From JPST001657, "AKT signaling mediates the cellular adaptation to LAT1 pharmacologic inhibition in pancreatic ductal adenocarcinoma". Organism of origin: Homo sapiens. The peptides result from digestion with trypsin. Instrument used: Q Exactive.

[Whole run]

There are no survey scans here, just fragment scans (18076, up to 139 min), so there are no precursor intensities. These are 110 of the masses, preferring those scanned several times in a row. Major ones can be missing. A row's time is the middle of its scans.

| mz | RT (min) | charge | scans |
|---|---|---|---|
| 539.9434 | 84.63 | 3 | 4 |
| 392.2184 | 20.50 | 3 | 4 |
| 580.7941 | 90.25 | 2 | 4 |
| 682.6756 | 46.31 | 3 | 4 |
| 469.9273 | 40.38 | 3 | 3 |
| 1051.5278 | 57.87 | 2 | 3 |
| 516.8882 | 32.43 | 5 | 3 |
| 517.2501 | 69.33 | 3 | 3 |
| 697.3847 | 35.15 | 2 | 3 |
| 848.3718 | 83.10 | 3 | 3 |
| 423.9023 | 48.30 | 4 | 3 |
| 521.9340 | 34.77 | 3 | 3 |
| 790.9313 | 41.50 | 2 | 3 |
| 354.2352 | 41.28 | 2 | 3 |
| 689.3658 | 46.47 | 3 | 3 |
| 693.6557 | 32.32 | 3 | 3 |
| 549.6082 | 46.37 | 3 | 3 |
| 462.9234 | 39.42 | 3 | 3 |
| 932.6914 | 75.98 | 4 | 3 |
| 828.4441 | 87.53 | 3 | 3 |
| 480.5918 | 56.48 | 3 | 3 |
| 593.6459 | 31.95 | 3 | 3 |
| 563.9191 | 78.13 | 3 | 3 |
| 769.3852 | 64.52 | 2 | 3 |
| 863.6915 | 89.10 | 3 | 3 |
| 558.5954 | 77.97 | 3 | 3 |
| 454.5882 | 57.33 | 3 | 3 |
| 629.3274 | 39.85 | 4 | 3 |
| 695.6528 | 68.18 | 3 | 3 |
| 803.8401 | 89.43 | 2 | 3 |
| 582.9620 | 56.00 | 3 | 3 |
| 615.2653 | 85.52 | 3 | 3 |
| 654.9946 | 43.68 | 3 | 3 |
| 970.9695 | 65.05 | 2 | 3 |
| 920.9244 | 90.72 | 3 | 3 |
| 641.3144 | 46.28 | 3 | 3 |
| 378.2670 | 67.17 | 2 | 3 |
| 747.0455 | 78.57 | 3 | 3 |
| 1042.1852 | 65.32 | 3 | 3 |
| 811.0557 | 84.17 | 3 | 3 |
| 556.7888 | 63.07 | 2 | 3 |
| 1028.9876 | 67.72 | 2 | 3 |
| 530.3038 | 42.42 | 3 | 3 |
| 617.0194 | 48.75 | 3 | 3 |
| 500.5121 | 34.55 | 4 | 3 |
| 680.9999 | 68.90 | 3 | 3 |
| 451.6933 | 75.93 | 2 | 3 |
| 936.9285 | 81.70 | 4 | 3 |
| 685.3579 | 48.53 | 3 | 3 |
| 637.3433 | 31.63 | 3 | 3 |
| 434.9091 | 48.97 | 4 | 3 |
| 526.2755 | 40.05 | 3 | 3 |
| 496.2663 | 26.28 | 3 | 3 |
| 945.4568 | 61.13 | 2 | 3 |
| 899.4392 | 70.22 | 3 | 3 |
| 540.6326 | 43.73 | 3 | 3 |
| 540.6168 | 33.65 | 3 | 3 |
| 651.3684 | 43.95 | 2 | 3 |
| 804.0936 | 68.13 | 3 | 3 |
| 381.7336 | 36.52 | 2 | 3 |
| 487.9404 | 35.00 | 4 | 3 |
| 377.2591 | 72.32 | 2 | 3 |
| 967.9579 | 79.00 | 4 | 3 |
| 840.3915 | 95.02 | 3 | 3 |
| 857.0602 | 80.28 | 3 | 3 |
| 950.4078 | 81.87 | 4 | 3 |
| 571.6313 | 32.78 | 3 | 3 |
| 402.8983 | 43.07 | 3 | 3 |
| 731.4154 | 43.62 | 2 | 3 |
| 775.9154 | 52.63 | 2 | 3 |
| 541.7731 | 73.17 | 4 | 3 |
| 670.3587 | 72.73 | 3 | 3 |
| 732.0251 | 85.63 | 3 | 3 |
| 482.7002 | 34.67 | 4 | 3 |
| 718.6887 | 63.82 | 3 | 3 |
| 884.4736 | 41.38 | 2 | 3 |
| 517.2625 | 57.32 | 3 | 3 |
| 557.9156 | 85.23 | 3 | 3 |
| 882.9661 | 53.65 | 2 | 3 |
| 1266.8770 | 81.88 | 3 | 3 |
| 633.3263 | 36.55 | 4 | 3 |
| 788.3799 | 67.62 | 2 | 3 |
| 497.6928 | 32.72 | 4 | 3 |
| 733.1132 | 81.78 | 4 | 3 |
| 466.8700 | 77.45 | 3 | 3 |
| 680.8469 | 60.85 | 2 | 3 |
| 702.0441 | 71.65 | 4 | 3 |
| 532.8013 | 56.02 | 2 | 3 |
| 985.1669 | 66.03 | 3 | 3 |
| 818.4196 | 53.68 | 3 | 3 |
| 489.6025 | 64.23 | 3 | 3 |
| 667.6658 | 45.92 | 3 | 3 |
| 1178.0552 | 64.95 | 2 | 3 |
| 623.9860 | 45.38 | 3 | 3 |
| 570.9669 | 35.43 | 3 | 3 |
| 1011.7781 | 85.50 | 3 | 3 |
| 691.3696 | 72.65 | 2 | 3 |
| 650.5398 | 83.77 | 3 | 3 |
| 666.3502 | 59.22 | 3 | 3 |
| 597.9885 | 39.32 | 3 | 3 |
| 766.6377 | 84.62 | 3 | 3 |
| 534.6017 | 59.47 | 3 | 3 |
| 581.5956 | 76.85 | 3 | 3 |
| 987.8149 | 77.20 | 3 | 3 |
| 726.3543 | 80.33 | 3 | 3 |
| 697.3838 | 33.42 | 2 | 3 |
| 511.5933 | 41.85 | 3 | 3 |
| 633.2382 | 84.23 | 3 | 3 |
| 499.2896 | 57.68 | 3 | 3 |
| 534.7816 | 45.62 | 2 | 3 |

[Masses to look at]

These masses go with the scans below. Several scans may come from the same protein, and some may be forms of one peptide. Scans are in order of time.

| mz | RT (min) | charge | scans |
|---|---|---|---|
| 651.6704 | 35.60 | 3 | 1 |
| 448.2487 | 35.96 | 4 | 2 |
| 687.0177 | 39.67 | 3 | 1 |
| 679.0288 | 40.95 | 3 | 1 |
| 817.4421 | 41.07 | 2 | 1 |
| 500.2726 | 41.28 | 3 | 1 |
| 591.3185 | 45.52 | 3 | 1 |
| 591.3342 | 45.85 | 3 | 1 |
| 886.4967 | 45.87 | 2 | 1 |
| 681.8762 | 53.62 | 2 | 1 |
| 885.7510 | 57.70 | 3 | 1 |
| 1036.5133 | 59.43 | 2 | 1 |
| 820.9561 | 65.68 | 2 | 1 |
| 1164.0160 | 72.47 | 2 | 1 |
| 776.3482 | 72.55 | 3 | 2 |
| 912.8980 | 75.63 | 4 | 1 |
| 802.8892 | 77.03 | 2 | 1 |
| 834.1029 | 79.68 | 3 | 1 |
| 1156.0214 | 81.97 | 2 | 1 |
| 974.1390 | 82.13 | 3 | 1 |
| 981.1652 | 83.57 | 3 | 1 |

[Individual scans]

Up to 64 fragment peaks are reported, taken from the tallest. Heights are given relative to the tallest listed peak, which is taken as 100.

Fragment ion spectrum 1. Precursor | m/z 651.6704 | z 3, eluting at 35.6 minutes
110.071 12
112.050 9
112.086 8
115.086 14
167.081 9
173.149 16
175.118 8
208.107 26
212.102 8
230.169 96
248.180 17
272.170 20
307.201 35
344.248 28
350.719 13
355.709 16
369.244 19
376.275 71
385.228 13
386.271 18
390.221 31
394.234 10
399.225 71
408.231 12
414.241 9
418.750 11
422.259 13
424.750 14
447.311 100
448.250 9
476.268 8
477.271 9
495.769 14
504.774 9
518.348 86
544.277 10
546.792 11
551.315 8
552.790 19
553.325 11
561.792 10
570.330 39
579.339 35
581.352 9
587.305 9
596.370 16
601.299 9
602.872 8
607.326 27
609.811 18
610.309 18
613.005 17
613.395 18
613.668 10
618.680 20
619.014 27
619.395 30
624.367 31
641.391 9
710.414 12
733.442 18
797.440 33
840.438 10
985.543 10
Best match: (+229.16)-RPSAS(+79.97)SPNNNTAAK(+229.16) (75%); alternatively (+229.16)-RPSASS(+79.97)PNNNTAAK(+229.16) (20%)
From: Lysine-specific demethylase PHF2 (PHF2, O75151)
Marked peaks for the leading candidate: {"y2": 447.311, "whole tag": 230.169, "y3": 518.348, "y1": 376.275, "b6-H3PO4^2": 399.225, "b6-H3PO4": 797.440, "b4-NH3": 624.367, "y4": 619.395, "precursor-H3PO4^3": 619.014, "a4": 613.395, "y5": 733.442, "b1": 386.271, "b5-H3PO4^2": 355.709, "b5-H3PO4": 710.414, "b3-NH3": 553.325, "b9-H3PO4^2": 561.792, "b8-H3PO4^2": 504.774, "b4": 641.391, "immonium R-NH3": 112.086, "internal PN": 212.102}

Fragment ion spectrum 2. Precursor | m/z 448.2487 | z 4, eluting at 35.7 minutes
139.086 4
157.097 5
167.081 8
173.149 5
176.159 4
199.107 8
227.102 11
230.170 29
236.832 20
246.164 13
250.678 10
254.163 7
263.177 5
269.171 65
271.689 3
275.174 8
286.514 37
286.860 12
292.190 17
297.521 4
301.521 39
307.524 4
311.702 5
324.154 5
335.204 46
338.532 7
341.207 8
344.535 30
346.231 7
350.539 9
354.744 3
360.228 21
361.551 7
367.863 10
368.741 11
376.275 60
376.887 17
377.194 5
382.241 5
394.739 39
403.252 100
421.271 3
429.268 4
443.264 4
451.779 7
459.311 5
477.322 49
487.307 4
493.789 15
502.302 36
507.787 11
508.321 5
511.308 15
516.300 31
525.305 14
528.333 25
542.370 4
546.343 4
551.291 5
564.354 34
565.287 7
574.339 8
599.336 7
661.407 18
Best match: (+229.16)-RRPPS(+79.97)PEPSTK(+229.16) (99%)
From: Spectrin beta chain, non-erythrocytic 1 (SPTBN1, Q01082)
Marked peaks: {"b5-H3PO4^2": 403.252, "y1": 376.275, "y2": 477.322, "y3": 564.354, "b7-H3PO4^2": 516.300, "whole tag": 230.170, "b4-NH3^2": 360.228, "y4": 661.407, "b4^3": 246.164, "b4^2": 368.741, "b6-H3PO4^2": 451.779, "b7^2": 565.287, "b3-NH3^2": 311.702, "internal PEP": 324.154, "y2-H2O": 459.311, "b7^3": 377.194, "b2-NH3^2": 263.177, "b2": 542.370, "y3-H2O": 546.343, "b2^2": 271.689}

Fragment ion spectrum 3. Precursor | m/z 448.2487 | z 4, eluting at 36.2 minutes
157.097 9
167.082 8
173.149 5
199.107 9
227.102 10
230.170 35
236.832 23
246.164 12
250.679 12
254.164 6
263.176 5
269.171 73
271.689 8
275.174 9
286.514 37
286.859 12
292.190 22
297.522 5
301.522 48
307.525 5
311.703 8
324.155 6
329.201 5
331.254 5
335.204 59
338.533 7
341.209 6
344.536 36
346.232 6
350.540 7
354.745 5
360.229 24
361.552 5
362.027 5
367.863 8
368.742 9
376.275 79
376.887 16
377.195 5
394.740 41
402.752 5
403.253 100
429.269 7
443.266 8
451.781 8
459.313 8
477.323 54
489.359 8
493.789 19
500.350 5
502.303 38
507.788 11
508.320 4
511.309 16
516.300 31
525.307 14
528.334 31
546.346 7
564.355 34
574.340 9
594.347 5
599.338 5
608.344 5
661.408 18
The same precursor as scan 2. The peaks in common include scan 2's b2^2, b4^2, b4^3, b7^3, y1, y2, y3 and y4.
Best match: (+229.16)-RRPPS(+79.97)PEPSTK(+229.16) (99%)
From: Spectrin beta chain, non-erythrocytic 1 (SPTBN1, Q01082)
Marked peaks: {"b5-H3PO4^2": 403.253, "y1": 376.275, "y2": 477.323, "whole tag": 230.170, "y3": 564.355, "b7-H3PO4^2": 516.300, "b4-NH3^2": 360.229, "y4": 661.408, "b4^3": 246.164, "b4^2": 368.742, "b3-NH3^2": 311.703, "y2-H2O": 459.313, "b2^2": 271.689, "b6-H3PO4^2": 451.781, "y3-H2O": 546.346, "internal PEP": 324.155, "b2-NH3^2": 263.176, "b9-H3PO4^2": 608.344, "b7^3": 377.195}

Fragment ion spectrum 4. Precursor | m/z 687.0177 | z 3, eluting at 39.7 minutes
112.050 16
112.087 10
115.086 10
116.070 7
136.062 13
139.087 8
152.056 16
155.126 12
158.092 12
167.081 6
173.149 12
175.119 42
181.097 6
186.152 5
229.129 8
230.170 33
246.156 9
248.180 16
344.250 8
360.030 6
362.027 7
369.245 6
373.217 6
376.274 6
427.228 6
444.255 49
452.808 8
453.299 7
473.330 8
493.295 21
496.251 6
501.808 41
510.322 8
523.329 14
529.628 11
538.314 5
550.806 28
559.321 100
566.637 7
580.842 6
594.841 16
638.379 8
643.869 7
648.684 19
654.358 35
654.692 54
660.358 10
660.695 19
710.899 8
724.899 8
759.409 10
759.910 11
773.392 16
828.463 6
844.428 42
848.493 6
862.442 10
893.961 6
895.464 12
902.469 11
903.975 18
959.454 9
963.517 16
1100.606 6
Best match: (+229.16)-RK(+229.16)GSDDAPYS(+79.97)PTAR (99%)
From: Lysine-specific demethylase PHF2 (PHF2, O75151)
Marked peaks: {"b6^2": 559.321, "precursor-H3PO4^3 iso1": 654.692, "y4": 444.255, "y8-H3PO4": 844.428, "y1": 175.119, "b5^2": 501.808, "precursor-H3PO4^3": 654.358, "whole tag": 230.170, "b6-NH3^2": 550.806, "b5-NH3^2": 493.295, "y7-H3PO4": 773.392, "b7^2": 594.841, "y1-NH3": 158.092, "b10-H3PO4^2 iso1": 759.910, "immonium R-NH3": 112.087, "b10-H3PO4^2": 759.409, "y9-H3PO4": 959.454, "y2": 246.156, "y2-NH3": 229.129, "b9^2": 724.899, "y4-NH3": 427.228, "b6-NH3": 1100.606}

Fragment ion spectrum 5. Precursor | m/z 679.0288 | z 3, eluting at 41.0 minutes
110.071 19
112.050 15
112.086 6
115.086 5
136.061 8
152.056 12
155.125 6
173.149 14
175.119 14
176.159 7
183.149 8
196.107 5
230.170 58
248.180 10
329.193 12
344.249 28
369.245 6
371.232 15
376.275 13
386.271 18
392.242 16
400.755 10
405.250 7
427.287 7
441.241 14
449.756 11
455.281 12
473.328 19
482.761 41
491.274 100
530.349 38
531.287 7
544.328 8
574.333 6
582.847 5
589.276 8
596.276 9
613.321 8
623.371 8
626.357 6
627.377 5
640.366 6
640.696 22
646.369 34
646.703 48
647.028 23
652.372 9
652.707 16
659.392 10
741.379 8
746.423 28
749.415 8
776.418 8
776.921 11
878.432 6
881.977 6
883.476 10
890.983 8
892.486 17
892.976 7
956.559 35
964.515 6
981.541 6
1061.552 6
Best match: (+229.16)-RPSGRDT(+79.97)PISEGPK(+229.16) (99%)
From: Kinesin-like protein KIF14 (KIF14, Q15058)
Marked peaks: {"b7-H3PO4^2": 491.274, "whole tag": 230.170, "precursor-H3PO4^3 iso1": 646.703, "y3": 530.349, "y7": 956.559, "precursor-H3PO4^3": 646.369, "y5": 746.423, "y2": 473.328, "b1": 386.271, "b5^2": 392.242, "b6-NH3^2": 441.241, "y1": 376.275, "b6^2": 449.756, "y13-H3PO4^2 iso1": 776.921, "y4": 659.392, "y13-H3PO4^2": 776.418, "b7-H3PO4": 981.541, "immonium R-NH3": 112.086, "b4": 627.377}

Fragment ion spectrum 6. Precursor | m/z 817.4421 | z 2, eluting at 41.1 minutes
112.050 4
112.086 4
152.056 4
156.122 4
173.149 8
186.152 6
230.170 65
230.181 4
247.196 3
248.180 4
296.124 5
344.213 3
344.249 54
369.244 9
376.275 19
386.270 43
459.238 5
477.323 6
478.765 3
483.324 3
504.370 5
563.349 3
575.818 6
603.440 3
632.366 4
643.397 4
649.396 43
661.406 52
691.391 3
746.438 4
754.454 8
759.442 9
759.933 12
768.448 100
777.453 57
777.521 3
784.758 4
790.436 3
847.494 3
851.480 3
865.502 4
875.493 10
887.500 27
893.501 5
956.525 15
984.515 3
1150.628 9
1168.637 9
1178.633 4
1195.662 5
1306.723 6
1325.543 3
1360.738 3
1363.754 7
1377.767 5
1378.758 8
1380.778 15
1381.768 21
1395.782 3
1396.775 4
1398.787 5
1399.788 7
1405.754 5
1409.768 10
Relative to scan 2, this peptide measures about 156.10 Da lighter. Shared peaks include that scan's y1, y2 and y4. Moved by the same mass: scan 2's b2 to 386.270 (b1 here).
Best match: (+229.16)-RPPS(+79.97)PEPSTK(+229.16) (99%)
From: Spectrin beta chain, non-erythrocytic 1 (SPTBN1, Q01082)
Marked peaks: {"precursor-H3PO4^2": 768.448, "whole tag": 230.170, "y4": 661.406, "b1": 386.270, "b4-H3PO4": 649.396, "y6": 887.500, "y1": 376.275, "y7-H3PO4": 956.525, "b6-H3PO4": 875.493, "y9-H3PO4": 1150.628, "y9-H3PO4^2": 575.818, "y2": 477.323, "immonium R-NH3": 112.086, "y4-H2O": 643.397, "y7-H3PO4^2": 478.765, "b2": 483.324, "b3-NH3": 563.349}

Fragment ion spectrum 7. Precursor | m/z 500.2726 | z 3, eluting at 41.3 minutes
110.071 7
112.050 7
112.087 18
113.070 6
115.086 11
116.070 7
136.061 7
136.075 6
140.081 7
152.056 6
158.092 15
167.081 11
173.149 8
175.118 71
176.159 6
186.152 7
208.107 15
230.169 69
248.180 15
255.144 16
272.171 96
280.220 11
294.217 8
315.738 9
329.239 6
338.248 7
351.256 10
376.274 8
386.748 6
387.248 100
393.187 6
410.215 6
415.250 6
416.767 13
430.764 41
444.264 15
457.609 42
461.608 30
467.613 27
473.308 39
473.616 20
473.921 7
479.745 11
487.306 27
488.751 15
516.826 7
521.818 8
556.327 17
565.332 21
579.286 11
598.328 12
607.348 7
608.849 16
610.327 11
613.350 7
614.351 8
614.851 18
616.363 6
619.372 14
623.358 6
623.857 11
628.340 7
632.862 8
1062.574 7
Best match: (+229.16)-K(+229.16)ADSLSS(+79.97)PR (80%); alternatively (+229.16)-K(+229.16)ADSLS(+79.97)SPR (20%)
From: Bridge-like lipid transfer protein family member 3A (BLTP3A, Q6BDS2)
Marked peaks for the leading candidate: {"b3^2": 387.248, "y2": 272.171, "y1": 175.118, "whole tag": 230.169, "b4^2": 430.764, "precursor-H3PO4^3": 467.613, "b5^2": 487.306, "b7-H3PO4^2": 565.332, "immonium R-NH3": 112.087, "y2-NH3": 255.144, "y1-NH3": 158.092, "b1^2": 294.217, "b6-H2O^2": 521.818, "y6-H3PO4": 628.340}

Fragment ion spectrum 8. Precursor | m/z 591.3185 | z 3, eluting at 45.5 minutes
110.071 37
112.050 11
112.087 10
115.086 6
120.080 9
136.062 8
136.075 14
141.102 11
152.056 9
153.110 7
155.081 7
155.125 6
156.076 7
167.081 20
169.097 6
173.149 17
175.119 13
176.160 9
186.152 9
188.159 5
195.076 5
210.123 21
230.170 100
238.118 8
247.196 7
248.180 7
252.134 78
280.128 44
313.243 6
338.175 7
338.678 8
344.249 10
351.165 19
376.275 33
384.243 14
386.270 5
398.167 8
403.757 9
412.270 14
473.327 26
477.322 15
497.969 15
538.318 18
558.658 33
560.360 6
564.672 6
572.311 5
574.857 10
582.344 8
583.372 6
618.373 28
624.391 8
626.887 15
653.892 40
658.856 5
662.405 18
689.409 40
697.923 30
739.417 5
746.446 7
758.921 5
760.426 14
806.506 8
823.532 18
Best match: (+42.01)-AS(+79.97)PAASSVRPPRPK(+229.16) (99%)
From: PRKR-interacting protein 1 (PRKRIP1, Q9H875)
Marked peaks: {"whole tag": 230.170, "b3-H3PO4": 280.128, "y10-NH3^2": 653.892, "y11-NH3^2": 689.409, "y1": 376.275, "precursor-H3PO4^3": 558.658, "y11^2": 697.923, "y9-NH3^2": 618.373, "y2": 473.327, "b4-H3PO4": 351.165, "y5": 823.532, "y10^2": 662.405, "y9^2": 626.887, "y12^3": 497.969, "y5^2": 412.270, "immonium R-NH3": 112.087, "y8-NH3^2": 574.857, "y5-NH3^2": 403.757, "y5-NH3": 806.506, "y12^2": 746.446, "y8^2": 583.372}

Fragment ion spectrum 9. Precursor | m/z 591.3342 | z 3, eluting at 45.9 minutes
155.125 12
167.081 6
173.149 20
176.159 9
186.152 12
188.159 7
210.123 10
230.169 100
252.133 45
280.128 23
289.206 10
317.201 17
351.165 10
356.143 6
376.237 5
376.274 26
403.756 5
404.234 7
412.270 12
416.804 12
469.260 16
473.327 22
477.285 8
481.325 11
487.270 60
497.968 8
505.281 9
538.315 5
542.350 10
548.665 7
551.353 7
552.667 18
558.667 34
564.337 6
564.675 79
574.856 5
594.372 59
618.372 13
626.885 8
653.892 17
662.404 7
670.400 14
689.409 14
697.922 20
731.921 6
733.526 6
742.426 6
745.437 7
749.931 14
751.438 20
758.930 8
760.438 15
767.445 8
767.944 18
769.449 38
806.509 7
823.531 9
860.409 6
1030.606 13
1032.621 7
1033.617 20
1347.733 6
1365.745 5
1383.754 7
Best match: (+229.16)-SST(+79.97)PEEVK(+229.16)K(+229.16) (98%)
From: Cofilin-1 (CFL1, P23528)
Marked peaks: {"whole tag": 230.169, "b3-H3PO4": 487.270, "y6^2": 594.372, "precursor-H3PO4^3": 558.667, "y1": 376.274, "b1": 317.201, "y3^2": 416.804, "y4^2": 481.325, "a1": 289.206, "b2": 404.234, "internal PEE": 356.143, "y2": 733.526, "a2": 376.237}

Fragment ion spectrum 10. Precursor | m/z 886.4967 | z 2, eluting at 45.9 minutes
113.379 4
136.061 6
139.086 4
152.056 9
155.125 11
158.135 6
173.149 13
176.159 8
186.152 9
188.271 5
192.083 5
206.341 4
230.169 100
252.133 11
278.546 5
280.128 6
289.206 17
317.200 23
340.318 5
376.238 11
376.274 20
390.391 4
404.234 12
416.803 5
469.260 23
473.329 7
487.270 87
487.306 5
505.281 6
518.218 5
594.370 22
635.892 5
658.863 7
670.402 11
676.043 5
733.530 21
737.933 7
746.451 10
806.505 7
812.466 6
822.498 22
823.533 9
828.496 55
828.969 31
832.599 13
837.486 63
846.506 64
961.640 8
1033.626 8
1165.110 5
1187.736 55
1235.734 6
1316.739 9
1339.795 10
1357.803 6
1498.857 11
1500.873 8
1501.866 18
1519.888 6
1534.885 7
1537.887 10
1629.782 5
The same neutral mass as scan 9, at another charge and at about the same time. Shared peaks include scan 9's b1, b2, y1, y2 and y6^2.
Best match: (+229.16)-SST(+79.97)PEEVK(+229.16)K(+229.16) (99%)
From: Cofilin-1 (CFL1, P23528)
Marked peaks: {"whole tag": 230.169, "b3-H3PO4": 487.270, "y6": 1187.736, "b1": 317.200, "y6^2": 594.370, "y2": 733.530, "y1": 376.274, "a1": 289.206, "y3": 832.599, "b2": 404.234, "a2": 376.238, "y4": 961.640, "internal PEEVK(+229.16)": 812.466, "y8-H3PO4": 1357.803, "y7-H3PO4^2": 635.892}

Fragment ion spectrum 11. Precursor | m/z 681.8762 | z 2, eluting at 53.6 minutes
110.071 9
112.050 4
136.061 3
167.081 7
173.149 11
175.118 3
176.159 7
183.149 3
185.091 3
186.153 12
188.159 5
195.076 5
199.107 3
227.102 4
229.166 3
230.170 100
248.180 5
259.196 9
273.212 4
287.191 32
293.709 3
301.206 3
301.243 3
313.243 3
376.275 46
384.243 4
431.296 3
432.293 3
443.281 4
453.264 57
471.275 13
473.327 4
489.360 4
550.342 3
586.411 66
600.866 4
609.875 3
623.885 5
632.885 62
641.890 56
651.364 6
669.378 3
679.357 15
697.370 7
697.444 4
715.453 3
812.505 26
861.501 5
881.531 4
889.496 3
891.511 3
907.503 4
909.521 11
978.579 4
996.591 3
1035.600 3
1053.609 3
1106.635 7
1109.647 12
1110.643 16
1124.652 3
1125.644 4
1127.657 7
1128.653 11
Best match: (+229.16)-GPS(+79.97)PEPLK(+229.16) (99%)
From: Centromere protein I (CENPI, Q92674)
Marked peaks: {"whole tag": 230.170, "y3": 586.411, "precursor-H3PO4^2": 632.885, "b3-H3PO4": 453.264, "y1": 376.275, "b1": 287.191, "y5": 812.505, "b5-H3PO4": 679.357, "a1": 259.196, "y7-H3PO4": 978.579, "y2": 489.360, "internal PE": 227.102, "y6-H3PO4": 881.531, "y4-H2O": 697.444, "b2": 384.243, "b7-H3PO4": 889.496, "y4": 715.453, "internal PE-CO": 199.107}

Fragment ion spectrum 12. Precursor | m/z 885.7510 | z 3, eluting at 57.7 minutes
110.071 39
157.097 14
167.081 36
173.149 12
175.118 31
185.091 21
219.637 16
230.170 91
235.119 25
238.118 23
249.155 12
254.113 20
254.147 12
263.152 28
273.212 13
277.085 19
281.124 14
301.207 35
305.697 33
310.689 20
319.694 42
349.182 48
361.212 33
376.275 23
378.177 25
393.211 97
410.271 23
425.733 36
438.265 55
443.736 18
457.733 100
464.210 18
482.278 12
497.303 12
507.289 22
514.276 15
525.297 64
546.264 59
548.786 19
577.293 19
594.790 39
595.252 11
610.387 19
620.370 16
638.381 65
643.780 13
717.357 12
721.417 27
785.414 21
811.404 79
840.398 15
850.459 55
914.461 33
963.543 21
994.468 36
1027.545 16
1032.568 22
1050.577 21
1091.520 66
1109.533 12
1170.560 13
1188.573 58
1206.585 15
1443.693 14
Best match: (+229.16)-AHSLM(+15.99)ELSPSAPPGGS(+79.97)PHLDSSR (99%)
From: Stromal interaction molecule 1 (STIM1, Q13586)
Marked peaks: {"b6^2": 457.733, "b5^2": 393.211, "whole tag": 230.170, "y7": 811.404, "y11-H3PO4": 1091.520, "b4": 638.381, "b3": 525.297, "y11-H3PO4^2": 546.264, "y12-H3PO4": 1188.573, "b2": 438.265, "b6-CH4SO": 850.459, "y3": 349.182, "b4^2": 319.694, "immonium H": 110.071, "y12-H3PO4^2": 594.790, "y10-H3PO4": 994.468, "internal SP-H2O": 167.081, "b1": 301.207, "b6": 914.461, "y1": 175.118, "b3^2": 263.152, "b5-CH4SO": 721.417, "internal PH": 235.119, "a2": 410.271, "b3-H2O": 507.289, "internal SP": 185.091, "b7-CH4SO": 963.543, "b5": 785.414, "b8-CH4SO": 1050.577, "b4-H2O^2": 310.689, "b8-H2O^2": 548.786, "y5": 577.293, "internal M(+15.99)E": 277.085, "a4": 610.387, "y4": 464.210, "b4-H2O": 620.370, "b7": 1027.545, "b2^2": 219.637, "b7^2": 514.276, "internal SP-CO": 157.097, "y15-H3PO4": 1443.693, "a1": 273.212, "y12^2": 643.780, "b3-H2O^2": 254.147, "a3": 497.303, "y11^2": 595.252}

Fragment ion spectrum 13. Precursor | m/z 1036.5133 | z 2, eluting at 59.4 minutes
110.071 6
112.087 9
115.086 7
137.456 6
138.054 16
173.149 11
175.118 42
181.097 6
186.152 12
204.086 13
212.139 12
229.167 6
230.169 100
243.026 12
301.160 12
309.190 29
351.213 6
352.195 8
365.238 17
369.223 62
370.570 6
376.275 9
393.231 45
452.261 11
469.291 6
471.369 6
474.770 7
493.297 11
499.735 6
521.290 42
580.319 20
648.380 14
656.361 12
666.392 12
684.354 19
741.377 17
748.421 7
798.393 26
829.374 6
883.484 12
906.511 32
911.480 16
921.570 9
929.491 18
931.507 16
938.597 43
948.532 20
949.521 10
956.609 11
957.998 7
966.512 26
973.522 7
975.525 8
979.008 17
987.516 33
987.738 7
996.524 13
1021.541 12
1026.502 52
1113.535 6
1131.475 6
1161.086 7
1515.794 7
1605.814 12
Best match: (+229.16)-YQYGGLN(+0.98)S(+79.97)GRPVTPPR (90%)
From: Serine/threonine-protein phosphatase PP1-beta catalytic subunit (PPP1CB, P62140)
Marked peaks: {"whole tag": 230.169, "y3": 369.223, "b7": 1026.502, "b1": 393.231, "b2": 521.290, "y1": 175.118, "precursor-H3PO4^2": 987.516, "b5": 798.393, "y9-H3PO4": 948.532, "b3": 684.354, "b4": 741.377, "a1": 365.238, "b6": 911.480, "y6-H2O": 648.380, "a6": 883.484, "a3": 656.361, "b13-H3PO4": 1605.814, "y6": 666.392, "a2": 493.297, "y4-H2O": 452.261, "immonium R-NH3": 112.087, "y3-NH3": 352.195, "y9-H3PO4^2": 474.770, "y3-H2O": 351.213}

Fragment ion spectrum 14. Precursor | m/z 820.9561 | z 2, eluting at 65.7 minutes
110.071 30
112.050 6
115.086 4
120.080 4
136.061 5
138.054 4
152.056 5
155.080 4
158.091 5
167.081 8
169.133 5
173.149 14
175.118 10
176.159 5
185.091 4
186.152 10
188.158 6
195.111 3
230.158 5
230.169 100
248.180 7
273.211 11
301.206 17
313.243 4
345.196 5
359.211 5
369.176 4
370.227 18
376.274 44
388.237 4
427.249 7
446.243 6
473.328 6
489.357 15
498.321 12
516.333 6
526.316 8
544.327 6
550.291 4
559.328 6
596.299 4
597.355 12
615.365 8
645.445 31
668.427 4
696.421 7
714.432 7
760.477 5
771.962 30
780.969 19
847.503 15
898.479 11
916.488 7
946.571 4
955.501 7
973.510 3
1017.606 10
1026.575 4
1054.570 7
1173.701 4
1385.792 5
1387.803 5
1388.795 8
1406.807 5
Best match: (+229.16)-AS(+79.97)GVAVSDGVIK(+229.16) (99%)
From: Cofilin-1 (CFL1, P23528)
Marked peaks: {"whole tag": 230.169, "y1": 376.274, "y4": 645.445, "precursor-H3PO4^2": 771.962, "b2-H3PO4": 370.227, "b1": 301.206, "y6": 847.503, "y2": 489.357, "b5-H3PO4": 597.355, "b8-H3PO4": 898.479, "a1": 273.211, "y8": 1017.606, "b4-H3PO4": 526.316, "b3-H3PO4": 427.249, "b9-H3PO4": 955.501, "b6-H3PO4": 696.421, "b10-H3PO4": 1054.570, "y5": 760.477, "y10": 1173.701, "y7": 946.571}

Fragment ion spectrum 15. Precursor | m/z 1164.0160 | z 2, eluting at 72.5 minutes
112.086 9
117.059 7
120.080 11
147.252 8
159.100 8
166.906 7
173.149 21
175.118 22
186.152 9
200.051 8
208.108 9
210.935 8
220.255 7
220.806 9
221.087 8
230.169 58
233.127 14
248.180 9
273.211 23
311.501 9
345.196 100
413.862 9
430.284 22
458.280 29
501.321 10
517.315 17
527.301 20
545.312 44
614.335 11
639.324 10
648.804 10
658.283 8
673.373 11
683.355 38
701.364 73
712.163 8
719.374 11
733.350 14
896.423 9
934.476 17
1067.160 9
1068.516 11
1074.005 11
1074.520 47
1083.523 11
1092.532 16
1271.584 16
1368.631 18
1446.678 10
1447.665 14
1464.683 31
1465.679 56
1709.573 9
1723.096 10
Best match: (+229.16)-DLSSSPPGPY(+79.97)GQEM(+15.99)YAFR (35%); alternatively (+229.16)-DLSSSPPGPYGQEM(+15.99)Y(+79.97)AFR (35%); alternatively (+229.16)-DLSSS(+79.97)PPGPYGQEM(+15.99)YAFR (15%); alternatively (+229.16)-DLSS(+79.97)SPPGPYGQEM(+15.99)YAFR (5%)
From: 5'-AMP-activated protein kinase subunit beta-2 (PRKAB2, O43741)
Marked peaks for the leading candidate: {"b1": 345.196, "b5-H2O": 701.364, "whole tag": 230.169, "b3": 545.312, "b2": 458.280, "y1": 175.118, "a2": 430.284, "b3-H2O": 527.301, "a3": 517.315, "immonium F": 120.080, "b5": 719.374, "b4-H2O": 614.335, "y5-CH4SO": 639.324, "y7-CH4SO": 896.423, "immonium R-NH3": 112.086}

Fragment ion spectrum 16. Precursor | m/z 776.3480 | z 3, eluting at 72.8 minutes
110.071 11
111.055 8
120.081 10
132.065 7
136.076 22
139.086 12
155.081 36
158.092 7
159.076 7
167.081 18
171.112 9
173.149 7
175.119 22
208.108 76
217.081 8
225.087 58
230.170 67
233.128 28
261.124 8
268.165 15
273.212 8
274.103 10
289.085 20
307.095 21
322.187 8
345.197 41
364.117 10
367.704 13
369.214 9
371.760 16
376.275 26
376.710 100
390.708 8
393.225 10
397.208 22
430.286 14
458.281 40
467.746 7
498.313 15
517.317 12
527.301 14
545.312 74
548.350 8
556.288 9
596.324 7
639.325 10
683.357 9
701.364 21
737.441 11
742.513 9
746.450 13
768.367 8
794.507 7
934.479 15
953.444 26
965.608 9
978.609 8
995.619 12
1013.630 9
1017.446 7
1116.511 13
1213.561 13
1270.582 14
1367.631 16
Best match: (+229.16)-DLSSS(+79.97)PPGPYGQEM(+15.99)YAFR (65%); alternatively (+229.16)-DLSS(+79.97)SPPGPYGQEM(+15.99)YAFR (20%); alternatively (+229.16)-DLSSSPPGPY(+79.97)GQEM(+15.99)YAFR (10%)
From: 5'-AMP-activated protein kinase subunit beta-2 (PRKAB2, O43741)
Marked peaks for the leading candidate: {"b3": 545.312, "whole tag": 230.170, "b1": 345.197, "b2": 458.281, "y8-CH4SO": 953.444, "immonium Y": 136.076, "y1": 175.119, "b5-H3PO4": 701.364, "y12-CH4SO": 1367.631, "a2": 430.286, "b3-H2O": 527.301, "y11-CH4SO": 1270.582, "y10-CH4SO": 1213.561, "y9-CH4SO": 1116.511, "a3": 517.317, "immonium F": 120.081, "y5-CH4SO": 639.325, "y3": 393.225, "y4": 556.288, "y2": 322.187, "y6-CH4SO": 768.367, "y8": 1017.446, "y1-NH3": 158.092}

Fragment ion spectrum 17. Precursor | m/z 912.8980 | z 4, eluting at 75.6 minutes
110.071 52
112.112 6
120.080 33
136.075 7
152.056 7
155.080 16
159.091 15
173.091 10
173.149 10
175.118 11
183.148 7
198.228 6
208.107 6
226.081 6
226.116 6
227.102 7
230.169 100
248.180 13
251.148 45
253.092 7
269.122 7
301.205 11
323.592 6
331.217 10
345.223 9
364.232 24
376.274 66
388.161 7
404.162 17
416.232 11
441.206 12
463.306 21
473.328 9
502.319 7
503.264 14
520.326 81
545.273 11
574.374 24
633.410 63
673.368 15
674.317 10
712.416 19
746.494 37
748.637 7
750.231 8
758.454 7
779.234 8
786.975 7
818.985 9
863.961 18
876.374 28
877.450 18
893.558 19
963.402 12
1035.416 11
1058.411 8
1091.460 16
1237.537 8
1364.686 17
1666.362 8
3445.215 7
Best match: (+229.16)-ADEESDSQM(+15.99)S(+79.97)PSHSSTDDHSNWFIIGSK(+229.16) (45%); alternatively (+229.16)-ADEESDSQM(+15.99)SPS(+79.97)HSSTDDHSNWFIIGSK(+229.16) (10%); alternatively (+229.16)-ADEESDSQM(+15.99)SPSHS(+79.97)STDDHSNWFIIGSK(+229.16) (10%); alternatively (+229.16)-ADEESDSQM(+15.99)SPSHSSTDDHS(+79.97)NWFIIGSK(+229.16) (10%)
From: Transcription factor SPT20 homolog (SUPT20H, Q8NEM7), if the peptide is right
Marked peaks for the leading candidate: {"whole tag": 230.169, "y3": 520.326, "y1": 376.274, "y4": 633.410, "immonium H": 110.071, "y5": 746.494, "immonium F": 120.080, "b6": 876.374, "y2": 463.306, "y6": 893.558, "b8": 1091.460, "immonium W": 159.091, "b7": 963.402, "b1": 301.205, "b3": 545.273, "b2": 416.232, "b4": 674.317, "internal DH": 253.092, "y3-H2O": 502.319, "internal SNW": 388.161}

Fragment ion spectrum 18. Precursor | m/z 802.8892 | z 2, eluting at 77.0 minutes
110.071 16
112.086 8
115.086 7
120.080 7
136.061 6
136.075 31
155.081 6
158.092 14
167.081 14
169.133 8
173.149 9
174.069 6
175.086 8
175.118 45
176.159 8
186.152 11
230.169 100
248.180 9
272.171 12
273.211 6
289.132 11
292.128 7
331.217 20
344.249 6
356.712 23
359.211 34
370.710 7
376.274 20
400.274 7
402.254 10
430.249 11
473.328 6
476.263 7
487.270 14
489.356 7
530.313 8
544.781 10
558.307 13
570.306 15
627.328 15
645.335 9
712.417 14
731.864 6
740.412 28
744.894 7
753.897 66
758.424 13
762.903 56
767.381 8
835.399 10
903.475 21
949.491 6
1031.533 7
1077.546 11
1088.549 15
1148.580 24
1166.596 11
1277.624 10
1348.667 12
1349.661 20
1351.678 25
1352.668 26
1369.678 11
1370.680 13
Best match: (+229.16)-EAGAS(+79.97)LYQGLMR (99%)
From: Piezo-type mechanosensitive ion channel component 1 (PIEZO1, Q92508)
Marked peaks: {"whole tag": 230.169, "precursor-H3PO4^2": 753.897, "y1": 175.118, "b1": 359.211, "immonium Y": 136.075, "b6-H3PO4": 740.412, "y11-H3PO4": 1148.580, "b7-H3PO4": 903.475, "a1": 331.217, "b5-H3PO4": 627.328, "b9-H3PO4": 1088.549, "y1-NH3": 158.092, "b3": 487.270, "b4": 558.307, "b2": 430.249, "y10-H3PO4": 1077.546, "y2-NH3": 289.132, "a2": 402.254, "a4": 530.313, "y6": 767.381, "immonium R-NH3": 112.086, "y4": 476.263, "b8-H3PO4": 1031.533, "internal YQ": 292.128, "y8-H3PO4": 949.491}

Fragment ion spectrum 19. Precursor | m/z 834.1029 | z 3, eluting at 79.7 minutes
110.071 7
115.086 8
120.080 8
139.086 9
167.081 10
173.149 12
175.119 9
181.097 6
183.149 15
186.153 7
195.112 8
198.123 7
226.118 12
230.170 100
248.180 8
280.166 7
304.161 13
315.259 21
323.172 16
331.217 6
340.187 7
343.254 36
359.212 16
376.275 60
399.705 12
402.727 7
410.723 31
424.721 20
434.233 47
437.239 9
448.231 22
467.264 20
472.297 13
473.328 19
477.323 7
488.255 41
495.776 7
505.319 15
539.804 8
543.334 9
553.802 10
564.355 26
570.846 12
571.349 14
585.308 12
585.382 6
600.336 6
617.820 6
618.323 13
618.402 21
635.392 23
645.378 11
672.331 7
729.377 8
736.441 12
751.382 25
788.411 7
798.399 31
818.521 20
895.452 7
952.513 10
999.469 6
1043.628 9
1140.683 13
Best match: (+229.16)-EEPPS(+79.97)PIEATPPQSLLEK(+229.16) (98%)
From: Lysine-specific demethylase PHF2 (PHF2, O75151)
Marked peaks: {"whole tag": 230.170, "y1": 376.275, "b2": 488.255, "b5-H3PO4": 751.382, "y3": 618.402, "y5": 818.521, "b1": 359.212, "internal PPQ": 323.172, "y2": 505.319, "y8^2 iso1": 571.349, "y8": 1140.683, "y8^2": 570.846, "b3": 585.308, "y7": 1043.628, "internal PIE": 340.187, "a1": 331.217}

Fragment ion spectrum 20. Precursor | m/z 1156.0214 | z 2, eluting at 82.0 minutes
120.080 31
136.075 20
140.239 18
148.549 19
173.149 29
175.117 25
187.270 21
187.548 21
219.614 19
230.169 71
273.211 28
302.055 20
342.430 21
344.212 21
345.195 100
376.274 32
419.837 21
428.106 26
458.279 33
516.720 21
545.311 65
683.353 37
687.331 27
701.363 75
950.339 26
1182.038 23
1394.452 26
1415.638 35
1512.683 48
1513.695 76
Best match: (+229.16)-DLSSS(+79.97)PPGPYGQEMYAFR (80%); alternatively (+229.16)-DLSS(+79.97)SPPGPYGQEMYAFR (5%)
From: 5'-AMP-activated protein kinase subunit beta-2 (PRKAB2, O43741)
Marked peaks for the leading candidate: {"b1": 345.195, "y13 iso1": 1513.695, "b5-H3PO4": 701.363, "whole tag": 230.169, "b3": 545.311, "y13": 1512.683, "y12": 1415.638, "b2": 458.279, "immonium F": 120.080, "y5": 687.331, "y1": 175.117, "immonium Y": 136.075}

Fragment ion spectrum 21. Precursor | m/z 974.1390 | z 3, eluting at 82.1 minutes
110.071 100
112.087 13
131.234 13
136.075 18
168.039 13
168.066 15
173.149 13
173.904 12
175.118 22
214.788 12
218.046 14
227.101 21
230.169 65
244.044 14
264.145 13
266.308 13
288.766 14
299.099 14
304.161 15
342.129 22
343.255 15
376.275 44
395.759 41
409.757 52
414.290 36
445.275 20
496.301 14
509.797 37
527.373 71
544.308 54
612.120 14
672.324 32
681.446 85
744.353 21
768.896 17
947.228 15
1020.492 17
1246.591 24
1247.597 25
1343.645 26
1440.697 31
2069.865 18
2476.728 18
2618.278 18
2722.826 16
Best match: (+229.16)-LALPGHAESYNPPPEYLLS(+79.97)EEER (99%)
From: Ribosome biogenesis protein BOP1 (BOP1, Q14137)
Marked peaks: {"immonium H": 110.071, "b5": 681.446, "b3": 527.373, "whole tag": 230.169, "b9-H2O^2": 544.308, "b6^2": 409.757, "b8^2": 509.797, "b2": 414.290, "y11-H3PO4^2": 672.324, "y12-H3PO4": 1440.697, "y11-H3PO4": 1343.645, "y10-H3PO4 iso1": 1247.597, "y10-H3PO4": 1246.591, "y1": 175.118, "y6-H3PO4": 744.353, "internal PE": 227.101, "b7^2": 445.275, "immonium Y": 136.075, "y8-H3PO4": 1020.492, "b1": 343.255, "y2": 304.161, "immonium R-NH3": 112.087}

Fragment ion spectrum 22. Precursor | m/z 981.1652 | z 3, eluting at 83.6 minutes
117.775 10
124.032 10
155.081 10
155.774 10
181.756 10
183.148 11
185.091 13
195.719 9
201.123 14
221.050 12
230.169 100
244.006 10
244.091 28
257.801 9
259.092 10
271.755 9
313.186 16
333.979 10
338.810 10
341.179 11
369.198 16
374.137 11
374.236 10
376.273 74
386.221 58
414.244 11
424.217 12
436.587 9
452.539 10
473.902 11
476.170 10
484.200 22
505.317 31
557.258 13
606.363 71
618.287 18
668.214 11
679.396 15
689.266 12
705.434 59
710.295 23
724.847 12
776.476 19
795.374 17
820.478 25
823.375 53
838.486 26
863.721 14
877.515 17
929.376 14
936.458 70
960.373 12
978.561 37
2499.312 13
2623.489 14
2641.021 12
Best match: (+229.16)-SS(+79.97)PELLPSGVTDENEVTTAVTEK(+229.16) (80%); alternatively (+229.16)-S(+79.97)SPELLPSGVTDENEVTTAVTEK(+229.16) (15%)
From: Epidermal growth factor receptor substrate 15 (EPS15, P42566)
Marked peaks for the leading candidate: {"whole tag": 230.169, "y1": 376.273, "y3": 606.363, "b6": 936.458, "y4": 705.434, "b2-H3PO4": 386.221, "b5": 823.375, "y7": 978.561, "y2": 505.317, "internal EN": 244.091, "b6-H3PO4": 838.486, "b4": 710.295, "b2": 484.200, "y5": 776.476, "y6": 877.515, "internal VT": 201.123, "internal PS": 185.091, "internal PSGV": 341.179}

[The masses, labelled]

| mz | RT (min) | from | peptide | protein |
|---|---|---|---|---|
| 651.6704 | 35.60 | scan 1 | (+229.16)-RPSAS(+79.97)SPNNNTAAK(+229.16) (site uncertain) | PHF2 |
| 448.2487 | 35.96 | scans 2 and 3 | (+229.16)-RRPPS(+79.97)PEPSTK(+229.16) | SPTBN1 |
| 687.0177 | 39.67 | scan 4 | (+229.16)-RK(+229.16)GSDDAPYS(+79.97)PTAR | PHF2 |
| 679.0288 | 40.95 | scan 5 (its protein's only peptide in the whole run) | (+229.16)-RPSGRDT(+79.97)PISEGPK(+229.16) | KIF14 (rests on one peptide) |
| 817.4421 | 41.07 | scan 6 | (+229.16)-RPPS(+79.97)PEPSTK(+229.16) | SPTBN1 |
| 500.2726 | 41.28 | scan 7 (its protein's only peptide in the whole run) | (+229.16)-K(+229.16)ADSLSS(+79.97)PR (site uncertain) | BLTP3A (rests on one peptide) |
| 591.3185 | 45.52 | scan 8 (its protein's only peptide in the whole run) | (+42.01)-AS(+79.97)PAASSVRPPRPK(+229.16) | PRKRIP1 (rests on one peptide) |
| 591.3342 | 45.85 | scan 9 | (+229.16)-SST(+79.97)PEEVK(+229.16)K(+229.16) | CFL1 |
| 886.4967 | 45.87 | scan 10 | (+229.16)-SST(+79.97)PEEVK(+229.16)K(+229.16) | CFL1 |
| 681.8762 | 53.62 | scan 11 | (+229.16)-GPS(+79.97)PEPLK(+229.16) | CENPI |
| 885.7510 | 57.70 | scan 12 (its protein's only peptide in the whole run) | (+229.16)-AHSLM(+15.99)ELSPSAPPGGS(+79.97)PHLDSSR | STIM1 (rests on one peptide) |
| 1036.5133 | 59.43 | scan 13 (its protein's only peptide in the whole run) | (+229.16)-YQYGGLN(+0.98)S(+79.97)GRPVTPPR | PPP1CB (rests on one peptide) |
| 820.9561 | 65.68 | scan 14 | (+229.16)-AS(+79.97)GVAVSDGVIK(+229.16) | CFL1 |
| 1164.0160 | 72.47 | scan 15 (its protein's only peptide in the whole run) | (+229.16)-DLSSSPPGPY(+79.97)GQEM(+15.99)YAFR (site uncertain) | PRKAB2 (rests on one peptide) |
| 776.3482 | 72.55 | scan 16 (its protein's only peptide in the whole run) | (+229.16)-DLSSS(+79.97)PPGPYGQEM(+15.99)YAFR (site uncertain) | PRKAB2 (rests on one peptide) |
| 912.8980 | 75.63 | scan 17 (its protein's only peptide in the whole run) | (+229.16)-ADEESDSQM(+15.99)S(+79.97)PSHSSTDDHSNWFIIGSK(+229.16) (only a guess) | SUPT20H, if the peptide is right (rests on one peptide) |
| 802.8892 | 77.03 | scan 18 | (+229.16)-EAGAS(+79.97)LYQGLMR | PIEZO1 |
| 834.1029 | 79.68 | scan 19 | (+229.16)-EEPPS(+79.97)PIEATPPQSLLEK(+229.16) | PHF2 |
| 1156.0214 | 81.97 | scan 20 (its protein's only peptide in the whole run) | (+229.16)-DLSSS(+79.97)PPGPYGQEMYAFR (site uncertain) | PRKAB2 (rests on one peptide) |
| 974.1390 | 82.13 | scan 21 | (+229.16)-LALPGHAESYNPPPEYLLS(+79.97)EEER | BOP1 |
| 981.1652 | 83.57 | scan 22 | (+229.16)-SS(+79.97)PELLPSGVTDENEVTTAVTEK(+229.16) (site uncertain) | EPS15 |

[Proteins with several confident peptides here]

- Scans 1, 4 and 19: 3 peptides of Lysine-specific demethylase PHF2 (PHF2, O75151). These scans cover residues 470-487, 896-909 and 1054-1067 of its 1096 residues.
- Scans 2, 3 and 6: 2 peptides of Spectrin beta chain, non-erythrocytic 1 (SPTBN1, Q01082). These scans cover residues 2098-2108 of its 2364 residues.
- Scans 9, 10 and 14: 2 peptides of Cofilin-1 (CFL1, P23528). These scans cover residues 2-13 and 23-31 of its 166 residues.